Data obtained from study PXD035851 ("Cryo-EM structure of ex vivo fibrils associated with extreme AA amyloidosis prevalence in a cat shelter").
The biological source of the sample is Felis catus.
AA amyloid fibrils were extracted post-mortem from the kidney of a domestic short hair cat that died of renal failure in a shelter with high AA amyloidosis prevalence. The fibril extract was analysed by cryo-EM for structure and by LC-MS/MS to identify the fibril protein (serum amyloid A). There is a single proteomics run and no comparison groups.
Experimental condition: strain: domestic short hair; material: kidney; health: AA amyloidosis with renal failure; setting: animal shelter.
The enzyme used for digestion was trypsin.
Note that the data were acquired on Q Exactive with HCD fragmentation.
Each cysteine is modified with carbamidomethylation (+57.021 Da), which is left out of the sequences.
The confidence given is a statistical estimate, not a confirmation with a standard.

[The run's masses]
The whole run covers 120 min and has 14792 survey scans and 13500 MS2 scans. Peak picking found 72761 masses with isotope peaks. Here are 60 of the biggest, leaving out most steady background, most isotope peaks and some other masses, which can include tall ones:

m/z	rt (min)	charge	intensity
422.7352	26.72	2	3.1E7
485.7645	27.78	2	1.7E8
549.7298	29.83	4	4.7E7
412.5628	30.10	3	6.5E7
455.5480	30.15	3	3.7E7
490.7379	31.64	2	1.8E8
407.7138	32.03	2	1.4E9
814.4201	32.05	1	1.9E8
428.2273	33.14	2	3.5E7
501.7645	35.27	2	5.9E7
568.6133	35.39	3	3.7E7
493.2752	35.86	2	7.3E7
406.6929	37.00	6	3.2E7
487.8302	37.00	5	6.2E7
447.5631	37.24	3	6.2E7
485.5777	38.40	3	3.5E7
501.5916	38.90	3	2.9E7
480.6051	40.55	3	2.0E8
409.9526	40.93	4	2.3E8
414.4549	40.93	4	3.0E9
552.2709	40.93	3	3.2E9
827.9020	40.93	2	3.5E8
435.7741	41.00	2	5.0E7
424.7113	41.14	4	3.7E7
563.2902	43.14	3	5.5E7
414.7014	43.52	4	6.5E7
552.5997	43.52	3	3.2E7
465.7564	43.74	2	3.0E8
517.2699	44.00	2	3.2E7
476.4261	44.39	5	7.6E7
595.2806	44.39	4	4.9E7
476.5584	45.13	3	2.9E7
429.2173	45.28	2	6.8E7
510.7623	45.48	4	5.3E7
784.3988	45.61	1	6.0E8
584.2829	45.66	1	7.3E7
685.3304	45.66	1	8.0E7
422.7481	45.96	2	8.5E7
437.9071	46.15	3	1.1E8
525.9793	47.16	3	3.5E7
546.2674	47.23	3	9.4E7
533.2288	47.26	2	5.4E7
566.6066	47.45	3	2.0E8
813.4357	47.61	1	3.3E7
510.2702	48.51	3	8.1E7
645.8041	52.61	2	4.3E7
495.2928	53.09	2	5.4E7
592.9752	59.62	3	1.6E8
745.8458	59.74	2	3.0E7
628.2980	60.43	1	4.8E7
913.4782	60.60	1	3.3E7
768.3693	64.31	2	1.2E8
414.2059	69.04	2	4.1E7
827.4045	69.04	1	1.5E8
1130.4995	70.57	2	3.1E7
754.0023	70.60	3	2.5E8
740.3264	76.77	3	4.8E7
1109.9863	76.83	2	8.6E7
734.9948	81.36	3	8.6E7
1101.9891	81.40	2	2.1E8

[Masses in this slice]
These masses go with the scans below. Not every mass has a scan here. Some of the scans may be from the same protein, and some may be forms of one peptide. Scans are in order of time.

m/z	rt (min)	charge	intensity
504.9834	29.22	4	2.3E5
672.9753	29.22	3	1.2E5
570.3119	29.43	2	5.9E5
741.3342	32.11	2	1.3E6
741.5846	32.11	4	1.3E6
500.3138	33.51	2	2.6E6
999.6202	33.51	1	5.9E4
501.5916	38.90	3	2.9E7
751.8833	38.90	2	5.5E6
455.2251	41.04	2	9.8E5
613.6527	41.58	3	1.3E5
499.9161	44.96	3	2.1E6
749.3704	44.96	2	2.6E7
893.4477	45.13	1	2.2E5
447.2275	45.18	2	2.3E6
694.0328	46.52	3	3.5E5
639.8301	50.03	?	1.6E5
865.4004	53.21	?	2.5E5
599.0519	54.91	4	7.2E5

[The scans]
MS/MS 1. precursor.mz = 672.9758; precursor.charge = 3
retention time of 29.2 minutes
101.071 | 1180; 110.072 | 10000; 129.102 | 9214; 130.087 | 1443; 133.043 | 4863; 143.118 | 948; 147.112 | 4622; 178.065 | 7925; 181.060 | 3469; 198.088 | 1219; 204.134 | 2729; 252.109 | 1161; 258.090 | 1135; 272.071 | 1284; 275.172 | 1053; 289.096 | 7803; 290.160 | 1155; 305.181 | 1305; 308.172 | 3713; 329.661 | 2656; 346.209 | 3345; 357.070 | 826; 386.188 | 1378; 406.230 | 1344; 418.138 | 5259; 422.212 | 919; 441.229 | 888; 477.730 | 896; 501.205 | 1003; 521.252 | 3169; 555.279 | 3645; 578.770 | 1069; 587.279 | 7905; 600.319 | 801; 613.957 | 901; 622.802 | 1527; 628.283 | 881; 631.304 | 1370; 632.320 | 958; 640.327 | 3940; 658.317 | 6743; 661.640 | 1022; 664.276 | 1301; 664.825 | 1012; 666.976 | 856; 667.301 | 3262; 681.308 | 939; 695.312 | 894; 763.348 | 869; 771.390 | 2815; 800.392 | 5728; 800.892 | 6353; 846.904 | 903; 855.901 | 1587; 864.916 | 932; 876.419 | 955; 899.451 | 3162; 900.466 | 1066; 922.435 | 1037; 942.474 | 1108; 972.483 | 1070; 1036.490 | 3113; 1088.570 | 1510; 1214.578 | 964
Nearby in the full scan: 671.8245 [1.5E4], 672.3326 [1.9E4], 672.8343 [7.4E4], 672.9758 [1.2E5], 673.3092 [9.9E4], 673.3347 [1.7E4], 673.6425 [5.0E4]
Assigned peaks:
147.11,y1
204.13,y2
305.18,y3
406.23,y4
521.25,y5
658.32,y6
329.66,y6++
771.39,y7
899.45,y8
800.39,y14++
864.92,y15++
289.10,b2
418.14,b3
129.10,y1-H2O
130.09,y1-NH3
441.23,y8-H2O++
855.90,y15-H2O++
272.07,b2-NH3
133.04,a1
666.98,precursor-H2O+++
667.30,precursor-NH3+++
258.09,int PC
386.19,int PCK
101.07,immonium Q
110.07,immonium H
800.89,y14++ iso1
Proposed peptide: CQEPCKDTVQIHDTTGK [99%]
Source protein: Fibrinogen C-terminal domain-containing protein (FGG, A0ABI7Z2I8)

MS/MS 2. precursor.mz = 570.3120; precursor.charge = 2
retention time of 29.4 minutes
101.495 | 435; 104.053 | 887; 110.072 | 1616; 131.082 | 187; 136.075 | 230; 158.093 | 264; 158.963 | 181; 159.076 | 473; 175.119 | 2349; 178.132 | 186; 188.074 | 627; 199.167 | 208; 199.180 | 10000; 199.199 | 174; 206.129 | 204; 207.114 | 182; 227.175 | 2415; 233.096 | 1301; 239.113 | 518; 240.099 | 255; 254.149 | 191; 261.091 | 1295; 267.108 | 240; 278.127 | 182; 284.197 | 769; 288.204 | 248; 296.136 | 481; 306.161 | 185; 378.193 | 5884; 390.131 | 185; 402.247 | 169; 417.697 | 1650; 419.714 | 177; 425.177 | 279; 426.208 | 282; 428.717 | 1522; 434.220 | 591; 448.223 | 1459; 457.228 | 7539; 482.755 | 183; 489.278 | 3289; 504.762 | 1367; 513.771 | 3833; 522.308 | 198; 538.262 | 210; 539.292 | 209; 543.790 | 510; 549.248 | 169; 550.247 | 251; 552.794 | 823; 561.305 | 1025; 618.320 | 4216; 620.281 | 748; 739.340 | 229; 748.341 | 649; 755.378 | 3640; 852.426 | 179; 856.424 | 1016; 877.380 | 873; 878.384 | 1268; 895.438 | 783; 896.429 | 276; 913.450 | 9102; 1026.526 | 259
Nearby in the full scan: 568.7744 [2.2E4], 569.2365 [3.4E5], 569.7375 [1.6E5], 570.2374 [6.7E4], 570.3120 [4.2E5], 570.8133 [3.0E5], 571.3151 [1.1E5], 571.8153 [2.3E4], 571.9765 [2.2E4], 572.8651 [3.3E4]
Assigned peaks:
175.12,y1
288.20,y2
402.25,y3
489.28,y4
618.32,y5
755.38,y6
378.19,y6++
856.42,y7
428.72,y7++
913.45,y8
457.23,y8++
1026.53,y9
513.77,y9++
227.18,b2
284.20,b3
522.31,b5
852.43,b8
158.09,y1-NH3
419.71,y7-H2O++
895.44,y8-H2O
896.43,y8-NH3
448.22,y8-H2O++
504.76,y9-H2O++
199.18,a2
561.31,precursor-H2O++
131.08,int GT-CO
159.08,int GT
239.11,int TH
267.11,int HE
278.13,int GTH-H2O
296.14,int GTH
425.18,int GTHE
110.07,immonium H
Proposed peptide: LIGTHESNIR [99%]
Source protein: Fibrinogen C-terminal domain-containing protein (FGG, A0ABI7Z2I8)

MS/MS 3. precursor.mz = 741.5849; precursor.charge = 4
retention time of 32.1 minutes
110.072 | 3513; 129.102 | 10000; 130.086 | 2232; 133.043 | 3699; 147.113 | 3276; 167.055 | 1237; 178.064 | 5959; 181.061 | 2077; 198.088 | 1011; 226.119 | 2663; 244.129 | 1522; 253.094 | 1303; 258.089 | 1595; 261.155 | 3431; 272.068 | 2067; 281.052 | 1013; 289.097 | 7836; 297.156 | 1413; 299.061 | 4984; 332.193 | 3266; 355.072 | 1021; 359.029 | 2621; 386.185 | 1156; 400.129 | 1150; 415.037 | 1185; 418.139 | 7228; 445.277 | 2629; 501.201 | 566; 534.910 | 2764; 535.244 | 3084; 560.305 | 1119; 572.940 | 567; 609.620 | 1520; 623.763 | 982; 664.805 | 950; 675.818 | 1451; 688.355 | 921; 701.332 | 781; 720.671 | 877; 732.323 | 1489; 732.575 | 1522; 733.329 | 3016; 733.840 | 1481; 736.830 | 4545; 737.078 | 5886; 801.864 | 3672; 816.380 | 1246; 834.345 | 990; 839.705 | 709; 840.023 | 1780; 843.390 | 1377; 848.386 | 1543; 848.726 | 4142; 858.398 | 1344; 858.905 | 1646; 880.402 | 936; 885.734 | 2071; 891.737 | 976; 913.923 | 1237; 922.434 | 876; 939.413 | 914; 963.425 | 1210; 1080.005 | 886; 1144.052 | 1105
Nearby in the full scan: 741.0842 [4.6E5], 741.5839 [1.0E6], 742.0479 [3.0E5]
Assigned peaks:
147.11,y1
261.16,y2
332.19,y3
445.28,y4
560.31,y5
688.36,y6
848.39,y7
963.43,y8
675.82,y12++
733.33,y13++
801.86,y14++
534.91,y14+++
858.40,y15++
922.43,y16++
1080.01,y19++
1144.05,y20++
816.38,y21+++
848.73,y22+++
891.74,y23+++
289.10,b2
418.14,b3
623.76,b10++
129.10,y1-H2O
130.09,y1-NH3
244.13,y2-NH3
913.92,y16-NH3++
272.07,b2-NH3
400.13,b3-H2O
133.04,a1
736.83,precursor-NH3++++
253.09,int HD
258.09,int PC
386.19,int PCK
701.33,int PCKDTV
110.07,immonium H
535.24,y14+++ iso1
737.08,precursor-NH3++++ iso1
858.91,y15++ iso1
Proposed peptide: CQEPCKDTVQIHDTTGKDCQDIANK at M+2 [99%]
Source protein: Fibrinogen C-terminal domain-containing protein (FGG, A0ABI7Z2I8)

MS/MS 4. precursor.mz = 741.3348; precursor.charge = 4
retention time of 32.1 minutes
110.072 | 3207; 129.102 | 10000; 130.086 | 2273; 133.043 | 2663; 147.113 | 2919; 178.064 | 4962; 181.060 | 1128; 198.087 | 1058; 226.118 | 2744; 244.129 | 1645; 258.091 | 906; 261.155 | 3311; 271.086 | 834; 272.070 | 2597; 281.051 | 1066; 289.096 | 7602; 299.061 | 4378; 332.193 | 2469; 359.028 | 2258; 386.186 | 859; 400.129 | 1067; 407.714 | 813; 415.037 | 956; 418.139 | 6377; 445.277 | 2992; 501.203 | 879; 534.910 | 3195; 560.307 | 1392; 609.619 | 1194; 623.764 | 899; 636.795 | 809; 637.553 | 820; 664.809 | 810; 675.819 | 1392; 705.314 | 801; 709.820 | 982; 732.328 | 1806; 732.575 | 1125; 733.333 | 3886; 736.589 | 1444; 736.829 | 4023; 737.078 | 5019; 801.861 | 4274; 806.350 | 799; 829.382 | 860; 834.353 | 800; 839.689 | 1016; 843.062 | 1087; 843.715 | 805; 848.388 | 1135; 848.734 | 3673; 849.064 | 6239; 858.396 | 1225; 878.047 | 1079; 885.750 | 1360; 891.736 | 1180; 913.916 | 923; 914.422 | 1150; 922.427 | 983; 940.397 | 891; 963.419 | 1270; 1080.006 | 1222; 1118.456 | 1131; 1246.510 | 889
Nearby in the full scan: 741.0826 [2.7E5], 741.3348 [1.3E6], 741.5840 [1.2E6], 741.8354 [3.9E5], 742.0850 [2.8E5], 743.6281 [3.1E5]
Assigned peaks:
147.11,y1
261.16,y2
332.19,y3
445.28,y4
560.31,y5
848.39,y7
963.42,y8
675.82,y12++
733.33,y13++
801.86,y14++
534.91,y14+++
858.40,y15++
922.43,y16++
1080.01,y19++
848.73,y22+++
289.10,b2
418.14,b3
1118.46,b9
1246.51,b10
623.76,b10++
806.35,b13++
705.31,b18+++
839.69,b21+++
129.10,y1-H2O
130.09,y1-NH3
244.13,y2-NH3
913.92,y16-NH3++
271.09,b2-H2O
272.07,b2-NH3
400.13,b3-H2O
133.04,a1
736.83,precursor-NH3++++
258.09,int PC
386.19,int PCK
110.07,immonium H
737.08,precursor-NH3++++ iso1
849.06,y22+++ iso1
914.42,y16-NH3++ iso1
Proposed peptide: CQEPCKDTVQIHDTTGKDCQDIANK at M+1 [99%]
Source protein: Fibrinogen C-terminal domain-containing protein (FGG, A0ABI7Z2I8)

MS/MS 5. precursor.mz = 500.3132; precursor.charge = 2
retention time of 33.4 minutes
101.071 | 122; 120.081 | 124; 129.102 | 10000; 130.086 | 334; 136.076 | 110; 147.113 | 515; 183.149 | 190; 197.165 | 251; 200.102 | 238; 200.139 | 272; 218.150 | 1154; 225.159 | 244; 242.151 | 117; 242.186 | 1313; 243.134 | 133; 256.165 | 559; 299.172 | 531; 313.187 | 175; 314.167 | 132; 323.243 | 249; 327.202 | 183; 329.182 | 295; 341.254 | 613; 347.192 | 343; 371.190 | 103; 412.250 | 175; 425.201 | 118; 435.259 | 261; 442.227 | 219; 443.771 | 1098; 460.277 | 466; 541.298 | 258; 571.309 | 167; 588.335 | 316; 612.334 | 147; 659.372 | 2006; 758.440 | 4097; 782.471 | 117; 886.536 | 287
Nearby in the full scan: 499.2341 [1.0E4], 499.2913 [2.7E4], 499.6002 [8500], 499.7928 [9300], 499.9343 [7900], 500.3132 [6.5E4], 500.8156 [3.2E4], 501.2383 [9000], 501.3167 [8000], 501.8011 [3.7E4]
Assigned peaks:
147.11,y1
218.15,y2
347.19,y3
460.28,y4
588.34,y5
659.37,y6
758.44,y7
886.54,y8
443.77,y8++
242.19,b2
341.25,b3
782.47,b7
129.10,y1-H2O
130.09,y1-NH3
200.14,y2-H2O
329.18,y3-H2O
571.31,y5-NH3
435.26,y8-NH3++
225.16,b2-NH3
323.24,b3-H2O
200.10,int AQ
242.15,int QL
243.13,int LE
299.17,int VAQ
313.19,int AQL
371.19,int QLE
442.23,int AQLE
101.07,immonium Q
Proposed peptide: LKVAQLEAK [99%]
Source protein: Fibrinogen C-terminal domain-containing protein (FGG, A0ABI7Z2I8)

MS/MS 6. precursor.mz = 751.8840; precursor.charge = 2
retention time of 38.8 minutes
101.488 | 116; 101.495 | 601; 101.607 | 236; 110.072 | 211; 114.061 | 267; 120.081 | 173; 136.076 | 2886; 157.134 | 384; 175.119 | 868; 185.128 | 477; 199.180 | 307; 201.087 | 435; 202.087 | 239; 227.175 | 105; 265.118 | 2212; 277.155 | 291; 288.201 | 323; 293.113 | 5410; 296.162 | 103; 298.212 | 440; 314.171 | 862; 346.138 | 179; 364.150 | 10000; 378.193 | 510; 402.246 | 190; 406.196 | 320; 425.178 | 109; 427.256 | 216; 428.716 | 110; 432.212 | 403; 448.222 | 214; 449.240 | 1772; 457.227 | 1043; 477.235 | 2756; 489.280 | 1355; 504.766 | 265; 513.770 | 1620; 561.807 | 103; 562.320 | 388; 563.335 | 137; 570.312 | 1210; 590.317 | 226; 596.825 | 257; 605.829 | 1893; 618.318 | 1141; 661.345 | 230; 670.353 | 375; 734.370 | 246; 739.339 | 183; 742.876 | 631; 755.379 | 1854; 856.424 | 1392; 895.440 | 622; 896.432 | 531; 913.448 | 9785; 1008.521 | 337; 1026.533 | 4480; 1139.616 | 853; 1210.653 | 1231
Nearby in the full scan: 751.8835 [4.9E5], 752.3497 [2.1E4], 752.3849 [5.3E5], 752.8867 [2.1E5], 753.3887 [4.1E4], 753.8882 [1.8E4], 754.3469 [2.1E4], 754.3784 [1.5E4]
Relative to scan 2, the neutral mass is about 363.14 Da heavier. Recurring here: that scan's y6, y6++, y7, y7++, y8, y8++, y9 and y9++. Shifted by that mass: that scan's b2 to 590.32 (b5 here).
Assigned peaks:
175.12,y1
288.20,y2
402.25,y3
489.28,y4
618.32,y5
755.38,y6
378.19,y6++
856.42,y7
428.72,y7++
913.45,y8
457.23,y8++
1026.53,y9
513.77,y9++
1139.62,y10
570.31,y10++
1210.65,y11
605.83,y11++
670.35,y12++
293.11,b2
364.15,b3
477.24,b4
590.32,b5
895.44,y8-H2O
448.22,y8-H2O++
1008.52,y9-H2O
504.77,y9-H2O++
596.83,y11-H2O++
661.35,y12-H2O++
346.14,b3-H2O
265.12,a2
449.24,a4
562.32,a5
742.88,precursor-H2O++
157.13,int AL-CO
185.13,int AL
199.18,int LI-CO
201.09,int EA
227.18,int LI
296.16,int EAL-H2O
298.21,int ALI
314.17,int EAL
425.18,int GTHE
427.26,int EALI
110.07,immonium H
136.08,immonium Y
Proposed peptide: YEALIGTHESNIR [99%]
Source protein: Fibrinogen C-terminal domain-containing protein (FGG, A0ABI7Z2I8)

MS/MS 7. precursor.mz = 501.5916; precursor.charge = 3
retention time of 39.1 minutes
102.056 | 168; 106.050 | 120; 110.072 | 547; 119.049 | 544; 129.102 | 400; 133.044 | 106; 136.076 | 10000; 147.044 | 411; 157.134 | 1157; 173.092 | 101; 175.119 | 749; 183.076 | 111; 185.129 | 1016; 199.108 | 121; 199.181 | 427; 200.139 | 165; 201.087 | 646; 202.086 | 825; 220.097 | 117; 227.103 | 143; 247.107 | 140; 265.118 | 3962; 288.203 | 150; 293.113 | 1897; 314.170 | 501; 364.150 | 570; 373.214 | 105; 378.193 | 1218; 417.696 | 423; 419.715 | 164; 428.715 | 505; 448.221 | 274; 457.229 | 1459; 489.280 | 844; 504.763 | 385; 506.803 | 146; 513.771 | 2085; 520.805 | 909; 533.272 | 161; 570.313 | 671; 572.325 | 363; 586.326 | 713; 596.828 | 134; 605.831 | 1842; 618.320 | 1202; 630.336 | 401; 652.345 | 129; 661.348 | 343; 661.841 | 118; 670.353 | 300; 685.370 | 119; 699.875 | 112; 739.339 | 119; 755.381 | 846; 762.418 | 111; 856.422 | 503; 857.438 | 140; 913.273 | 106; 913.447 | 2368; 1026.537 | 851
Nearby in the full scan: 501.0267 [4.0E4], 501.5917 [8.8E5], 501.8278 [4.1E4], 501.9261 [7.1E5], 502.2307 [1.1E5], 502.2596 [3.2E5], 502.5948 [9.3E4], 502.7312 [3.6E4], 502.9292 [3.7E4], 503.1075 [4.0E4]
The same neutral mass as scan 6, in a different charge state and at about the same time. Recurring here: that scan's y7++, y8, y8++, y9, y9++, y10++, y11++ and y12++.
Assigned peaks:
175.12,y1
288.20,y2
489.28,y4
618.32,y5
755.38,y6
378.19,y6++
856.42,y7
428.72,y7++
913.45,y8
457.23,y8++
1026.54,y9
513.77,y9++
570.31,y10++
605.83,y11++
670.35,y12++
293.11,b2
364.15,b3
419.72,y7-H2O++
448.22,y8-H2O++
504.76,y9-H2O++
596.83,y11-H2O++
661.35,y12-H2O++
661.84,y12-NH3++
265.12,a2
157.13,int AL-CO
173.09,int EA-CO
183.08,int EA-H2O
185.13,int AL
201.09,int EA
314.17,int EAL
102.06,immonium E
110.07,immonium H
136.08,immonium Y
Proposed peptide: YEALIGTHESNIR [99%]
Source protein: Fibrinogen C-terminal domain-containing protein (FGG, A0ABI7Z2I8)

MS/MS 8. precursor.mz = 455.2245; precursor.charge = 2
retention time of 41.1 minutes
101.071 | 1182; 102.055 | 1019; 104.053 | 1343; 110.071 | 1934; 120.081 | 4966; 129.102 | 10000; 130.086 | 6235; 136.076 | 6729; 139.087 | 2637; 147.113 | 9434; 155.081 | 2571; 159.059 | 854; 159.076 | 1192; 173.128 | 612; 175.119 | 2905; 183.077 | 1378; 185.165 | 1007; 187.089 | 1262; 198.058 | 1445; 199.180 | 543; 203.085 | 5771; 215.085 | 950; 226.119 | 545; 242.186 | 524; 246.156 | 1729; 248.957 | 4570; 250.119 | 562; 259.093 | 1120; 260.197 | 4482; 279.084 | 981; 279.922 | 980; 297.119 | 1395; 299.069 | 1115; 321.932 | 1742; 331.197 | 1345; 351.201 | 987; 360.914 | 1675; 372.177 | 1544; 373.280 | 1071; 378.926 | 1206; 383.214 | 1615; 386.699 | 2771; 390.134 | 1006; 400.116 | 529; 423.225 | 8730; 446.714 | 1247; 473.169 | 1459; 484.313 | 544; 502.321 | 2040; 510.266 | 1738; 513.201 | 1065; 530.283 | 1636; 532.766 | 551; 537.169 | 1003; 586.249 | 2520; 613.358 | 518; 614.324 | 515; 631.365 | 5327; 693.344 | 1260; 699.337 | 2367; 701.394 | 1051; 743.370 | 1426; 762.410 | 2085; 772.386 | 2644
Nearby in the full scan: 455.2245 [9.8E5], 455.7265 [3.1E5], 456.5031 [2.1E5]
Assigned peaks:
147.11,y1
260.20,y2
373.28,y3
502.32,y4
631.37,y5
762.41,y6
279.08,b2
537.17,b4
129.10,y1-H2O
130.09,y1-NH3
242.19,y2-H2O
484.31,y4-H2O
613.36,y5-H2O
215.09,b2-CH4SO
473.17,b4-CH4SO
699.34,b6-CH4SO
423.23,precursor-CH4SO++
446.71,precursor-NH3++
372.18,int EEI
390.13,int MEE
102.06,immonium E
104.05,immonium M
Proposed peptide: M[Oxidation]MEEILK [95%]
Source protein: Fibrinogen C-terminal domain-containing protein (FGG, A0ABI7Z2I8)

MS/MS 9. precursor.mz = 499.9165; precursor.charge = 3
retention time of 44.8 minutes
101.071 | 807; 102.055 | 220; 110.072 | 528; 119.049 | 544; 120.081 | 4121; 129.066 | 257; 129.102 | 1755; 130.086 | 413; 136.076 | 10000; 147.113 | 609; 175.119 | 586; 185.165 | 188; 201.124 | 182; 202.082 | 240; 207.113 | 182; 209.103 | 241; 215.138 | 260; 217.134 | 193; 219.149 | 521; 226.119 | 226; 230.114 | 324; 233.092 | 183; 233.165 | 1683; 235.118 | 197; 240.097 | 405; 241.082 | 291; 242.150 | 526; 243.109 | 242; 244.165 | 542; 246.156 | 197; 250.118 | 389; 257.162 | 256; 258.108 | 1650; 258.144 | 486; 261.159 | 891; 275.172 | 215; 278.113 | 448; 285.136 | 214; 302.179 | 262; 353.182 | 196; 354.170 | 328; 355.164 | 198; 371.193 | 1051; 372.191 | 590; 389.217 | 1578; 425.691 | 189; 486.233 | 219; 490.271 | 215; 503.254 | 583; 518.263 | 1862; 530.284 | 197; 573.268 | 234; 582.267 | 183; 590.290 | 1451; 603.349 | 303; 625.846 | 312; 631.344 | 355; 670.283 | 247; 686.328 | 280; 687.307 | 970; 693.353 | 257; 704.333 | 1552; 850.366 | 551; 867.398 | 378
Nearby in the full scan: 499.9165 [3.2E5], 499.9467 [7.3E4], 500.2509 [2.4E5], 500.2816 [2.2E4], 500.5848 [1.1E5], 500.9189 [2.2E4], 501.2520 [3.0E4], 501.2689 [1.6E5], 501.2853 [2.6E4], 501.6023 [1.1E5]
Assigned peaks:
147.11,y1
275.17,y2
503.25,y4
590.29,y5
704.33,y6
867.40,y7
261.16,b2
389.22,b3
518.26,b4
631.34,b5
129.10,y1-H2O
130.09,y1-NH3
257.16,y2-H2O
258.14,y2-NH3
486.23,y4-NH3
573.27,y5-NH3
686.33,y6-H2O
687.31,y6-NH3
850.37,y7-NH3
425.69,y7-NH3++
372.19,b3-NH3
233.17,a2
603.35,a5
202.08,int NS
230.11,int QE-CO
240.10,int QE-H2O
242.15,int LQ
243.11,int NQ
250.12,int YN-CO
258.11,int QE
278.11,int YN
353.18,int LQE-H2O
371.19,int LQE
101.07,immonium Q
102.06,immonium E
120.08,immonium F
136.08,immonium Y
Proposed peptide: FLQEIYNSNNQK [99%]
Source protein: Fibrinogen C-terminal domain-containing protein (FGG, A0ABI7Z2I8)

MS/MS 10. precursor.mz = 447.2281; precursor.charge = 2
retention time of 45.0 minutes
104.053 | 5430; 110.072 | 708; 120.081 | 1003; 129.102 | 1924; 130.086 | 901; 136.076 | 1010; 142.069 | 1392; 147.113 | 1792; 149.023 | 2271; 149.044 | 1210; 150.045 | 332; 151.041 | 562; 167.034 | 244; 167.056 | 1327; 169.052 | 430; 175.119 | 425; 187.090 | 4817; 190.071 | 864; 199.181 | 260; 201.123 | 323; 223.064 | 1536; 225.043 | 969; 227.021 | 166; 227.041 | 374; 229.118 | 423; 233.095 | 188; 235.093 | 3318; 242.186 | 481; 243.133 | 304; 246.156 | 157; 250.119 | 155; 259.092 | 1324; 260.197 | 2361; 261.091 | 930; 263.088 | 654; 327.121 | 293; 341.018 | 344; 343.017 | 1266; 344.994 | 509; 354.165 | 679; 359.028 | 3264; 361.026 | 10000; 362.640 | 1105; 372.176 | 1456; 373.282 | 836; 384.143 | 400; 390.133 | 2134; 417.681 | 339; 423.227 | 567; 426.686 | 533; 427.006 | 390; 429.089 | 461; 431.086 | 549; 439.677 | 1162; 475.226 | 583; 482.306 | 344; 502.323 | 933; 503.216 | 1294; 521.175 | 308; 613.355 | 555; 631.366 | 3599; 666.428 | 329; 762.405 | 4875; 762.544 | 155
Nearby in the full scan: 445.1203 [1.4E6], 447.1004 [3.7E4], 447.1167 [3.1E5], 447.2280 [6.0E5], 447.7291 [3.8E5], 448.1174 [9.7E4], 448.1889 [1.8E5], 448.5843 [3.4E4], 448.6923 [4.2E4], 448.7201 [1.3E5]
Against scan 8, this peptide measures about 15.99 Da lighter. Recurring here: scan 8's y1, y2, y3, y4, y5 and y6. Shifted by that mass: scan 8's b2 to 263.09, b4 to 521.18.
Assigned peaks:
147.11,y1
260.20,y2
373.28,y3
502.32,y4
631.37,y5
762.41,y6
263.09,b2
521.18,b4
129.10,y1-H2O
130.09,y1-NH3
242.19,y2-H2O
613.36,y5-H2O
235.09,a2
354.17,int EEI-H2O
372.18,int EEI
390.13,int MEE
503.22,int MEEI
104.05,immonium M
Proposed peptide: MMEEILK [99%]
Source protein: Fibrinogen C-terminal domain-containing protein (FGG, A0ABI7Z2I8)

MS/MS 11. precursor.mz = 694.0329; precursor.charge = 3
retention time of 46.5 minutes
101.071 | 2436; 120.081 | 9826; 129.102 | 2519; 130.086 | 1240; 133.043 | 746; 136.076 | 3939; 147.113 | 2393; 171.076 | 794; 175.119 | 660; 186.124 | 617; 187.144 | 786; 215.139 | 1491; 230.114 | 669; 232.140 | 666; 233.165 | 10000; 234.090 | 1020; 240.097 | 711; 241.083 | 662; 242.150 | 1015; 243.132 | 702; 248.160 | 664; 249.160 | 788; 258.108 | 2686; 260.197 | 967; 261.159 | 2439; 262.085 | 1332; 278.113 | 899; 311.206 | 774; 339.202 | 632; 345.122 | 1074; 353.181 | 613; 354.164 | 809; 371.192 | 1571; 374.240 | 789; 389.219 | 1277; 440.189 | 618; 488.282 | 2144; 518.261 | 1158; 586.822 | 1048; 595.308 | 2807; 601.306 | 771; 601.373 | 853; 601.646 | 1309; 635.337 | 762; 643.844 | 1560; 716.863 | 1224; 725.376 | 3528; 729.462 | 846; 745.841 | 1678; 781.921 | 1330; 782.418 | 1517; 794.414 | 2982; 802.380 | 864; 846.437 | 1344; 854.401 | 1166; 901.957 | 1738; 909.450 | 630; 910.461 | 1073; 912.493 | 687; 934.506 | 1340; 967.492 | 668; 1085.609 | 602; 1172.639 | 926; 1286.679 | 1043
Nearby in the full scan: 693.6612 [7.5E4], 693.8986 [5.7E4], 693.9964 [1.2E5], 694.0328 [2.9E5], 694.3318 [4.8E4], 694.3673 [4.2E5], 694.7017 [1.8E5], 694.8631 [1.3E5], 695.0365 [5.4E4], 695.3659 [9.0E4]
Compared with scan 9, the neutral mass is about 582.35 Da heavier. Shared peaks include scan 9's b2, b3, b4 and y1. Moved by the same mass: scan 9's y4 to 1085.61 (y9 here), y5 to 1172.64 (y10 here), y6 to 1286.68 (y11 here).
Assigned peaks:
147.11,y1
260.20,y2
374.24,y3
488.28,y4
601.37,y5
729.46,y6
1085.61,y9
1172.64,y10
586.82,y10++
1286.68,y11
643.84,y11++
725.38,y12++
781.92,y13++
846.44,y14++
910.46,y15++
261.16,b2
389.22,b3
518.26,b4
794.41,b6
967.49,b16++
129.10,y1-H2O
130.09,y1-NH3
635.34,y11-NH3++
716.86,y12-NH3++
233.17,a2
215.14,int EI-CO
230.11,int QE-CO
240.10,int QE-H2O
242.15,int LQ
243.13,int EI
258.11,int QE
278.11,int YN
353.18,int LQE-H2O
371.19,int LQE
101.07,immonium Q
120.08,immonium F
136.08,immonium Y
782.42,y13++ iso1
Proposed peptide: FLQEIYNSNNQKINNLK [99%]
Source protein: Fibrinogen C-terminal domain-containing protein (FGG, A0ABI7Z2I8)

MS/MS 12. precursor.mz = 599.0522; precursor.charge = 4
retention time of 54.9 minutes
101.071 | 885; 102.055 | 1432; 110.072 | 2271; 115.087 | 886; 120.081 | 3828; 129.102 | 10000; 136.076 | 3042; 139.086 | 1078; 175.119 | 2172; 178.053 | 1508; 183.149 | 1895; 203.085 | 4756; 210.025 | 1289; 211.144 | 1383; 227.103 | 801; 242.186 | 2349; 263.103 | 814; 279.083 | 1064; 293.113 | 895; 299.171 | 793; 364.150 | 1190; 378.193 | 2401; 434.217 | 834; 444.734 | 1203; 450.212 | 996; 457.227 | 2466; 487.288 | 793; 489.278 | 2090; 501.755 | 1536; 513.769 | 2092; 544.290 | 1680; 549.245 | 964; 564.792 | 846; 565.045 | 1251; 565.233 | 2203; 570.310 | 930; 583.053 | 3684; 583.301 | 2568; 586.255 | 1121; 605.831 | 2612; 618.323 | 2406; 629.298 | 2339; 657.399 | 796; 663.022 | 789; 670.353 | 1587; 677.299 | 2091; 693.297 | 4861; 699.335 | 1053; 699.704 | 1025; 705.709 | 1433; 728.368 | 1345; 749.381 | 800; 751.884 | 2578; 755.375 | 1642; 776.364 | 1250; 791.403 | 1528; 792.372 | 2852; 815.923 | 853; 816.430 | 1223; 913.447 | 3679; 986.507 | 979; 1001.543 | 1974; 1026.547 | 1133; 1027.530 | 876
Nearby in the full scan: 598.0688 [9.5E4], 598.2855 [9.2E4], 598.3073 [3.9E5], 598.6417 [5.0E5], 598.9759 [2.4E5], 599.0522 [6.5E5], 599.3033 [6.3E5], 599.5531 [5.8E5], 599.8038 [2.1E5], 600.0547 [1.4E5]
Relative to scan 6, the neutral mass is about 890.43 Da heavier. The peaks in common include that scan's y6, y6++, y8, y8++, y9++, y10++, y11++ and y12++.
Assigned peaks:
175.12,y1
489.28,y4
618.32,y5
755.38,y6
378.19,y6++
913.45,y8
457.23,y8++
513.77,y9++
570.31,y10++
605.83,y11++
670.35,y12++
751.88,y13++
815.92,y14++
544.29,y14+++
705.71,y18+++
279.08,b2
586.26,b5-CH4SO
699.34,b6-CH4SO
583.05,precursor-CH4SO++++
364.15,int YEA
102.06,immonium E
110.07,immonium H
136.08,immonium Y
583.30,precursor-CH4SO++++ iso1
816.43,y14++ iso1
Proposed peptide: MM[Oxidation]EEILKYEALIGTHESNIR [55%]; alternatively M[Oxidation]MEEILKYEALIGTHESNIR [45%]
Source protein: Fibrinogen C-terminal domain-containing protein (FGG, A0ABI7Z2I8)
Probably mixed in: LKSWFEPLVQDM[Oxidation]QR [z=3] - b2 242.19, y3 450.21, y5 693.30, y6 792.37, b8 1001.54

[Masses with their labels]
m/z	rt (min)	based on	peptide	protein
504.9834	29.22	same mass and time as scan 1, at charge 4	CQEPCKDTVQIHDTTGK	FGG
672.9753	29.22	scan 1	CQEPCKDTVQIHDTTGK	FGG
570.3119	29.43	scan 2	LIGTHESNIR	FGG
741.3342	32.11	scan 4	CQEPCKDTVQIHDTTGKDCQDIANK at M+1	FGG
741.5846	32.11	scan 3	CQEPCKDTVQIHDTTGKDCQDIANK at M+2	FGG
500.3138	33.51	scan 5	LKVAQLEAK	FGG
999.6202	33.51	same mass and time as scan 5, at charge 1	LKVAQLEAK	FGG
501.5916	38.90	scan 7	YEALIGTHESNIR	FGG
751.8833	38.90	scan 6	YEALIGTHESNIR	FGG
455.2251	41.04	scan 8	M[Oxidation]MEEILK	FGG
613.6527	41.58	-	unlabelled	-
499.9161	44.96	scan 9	FLQEIYNSNNQK	FGG
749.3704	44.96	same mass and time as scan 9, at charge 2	FLQEIYNSNNQK	FGG
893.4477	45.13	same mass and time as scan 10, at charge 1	MMEEILK	FGG
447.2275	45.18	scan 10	MMEEILK	FGG
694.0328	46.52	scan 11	FLQEIYNSNNQKINNLK	FGG
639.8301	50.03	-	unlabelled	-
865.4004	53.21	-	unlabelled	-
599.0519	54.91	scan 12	MM[Oxidation]EEILKYEALIGTHESNIR (site uncertain)	FGG

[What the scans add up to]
- Scans 1, 2, 3, 4, 5, 6, 7, 8, 9, 10, 11 and 12: 9 peptides of Fibrinogen C-terminal domain-containing protein (FGG, A0ABI7Z2I8). These scans cover residues 100-170 of its 422 residues.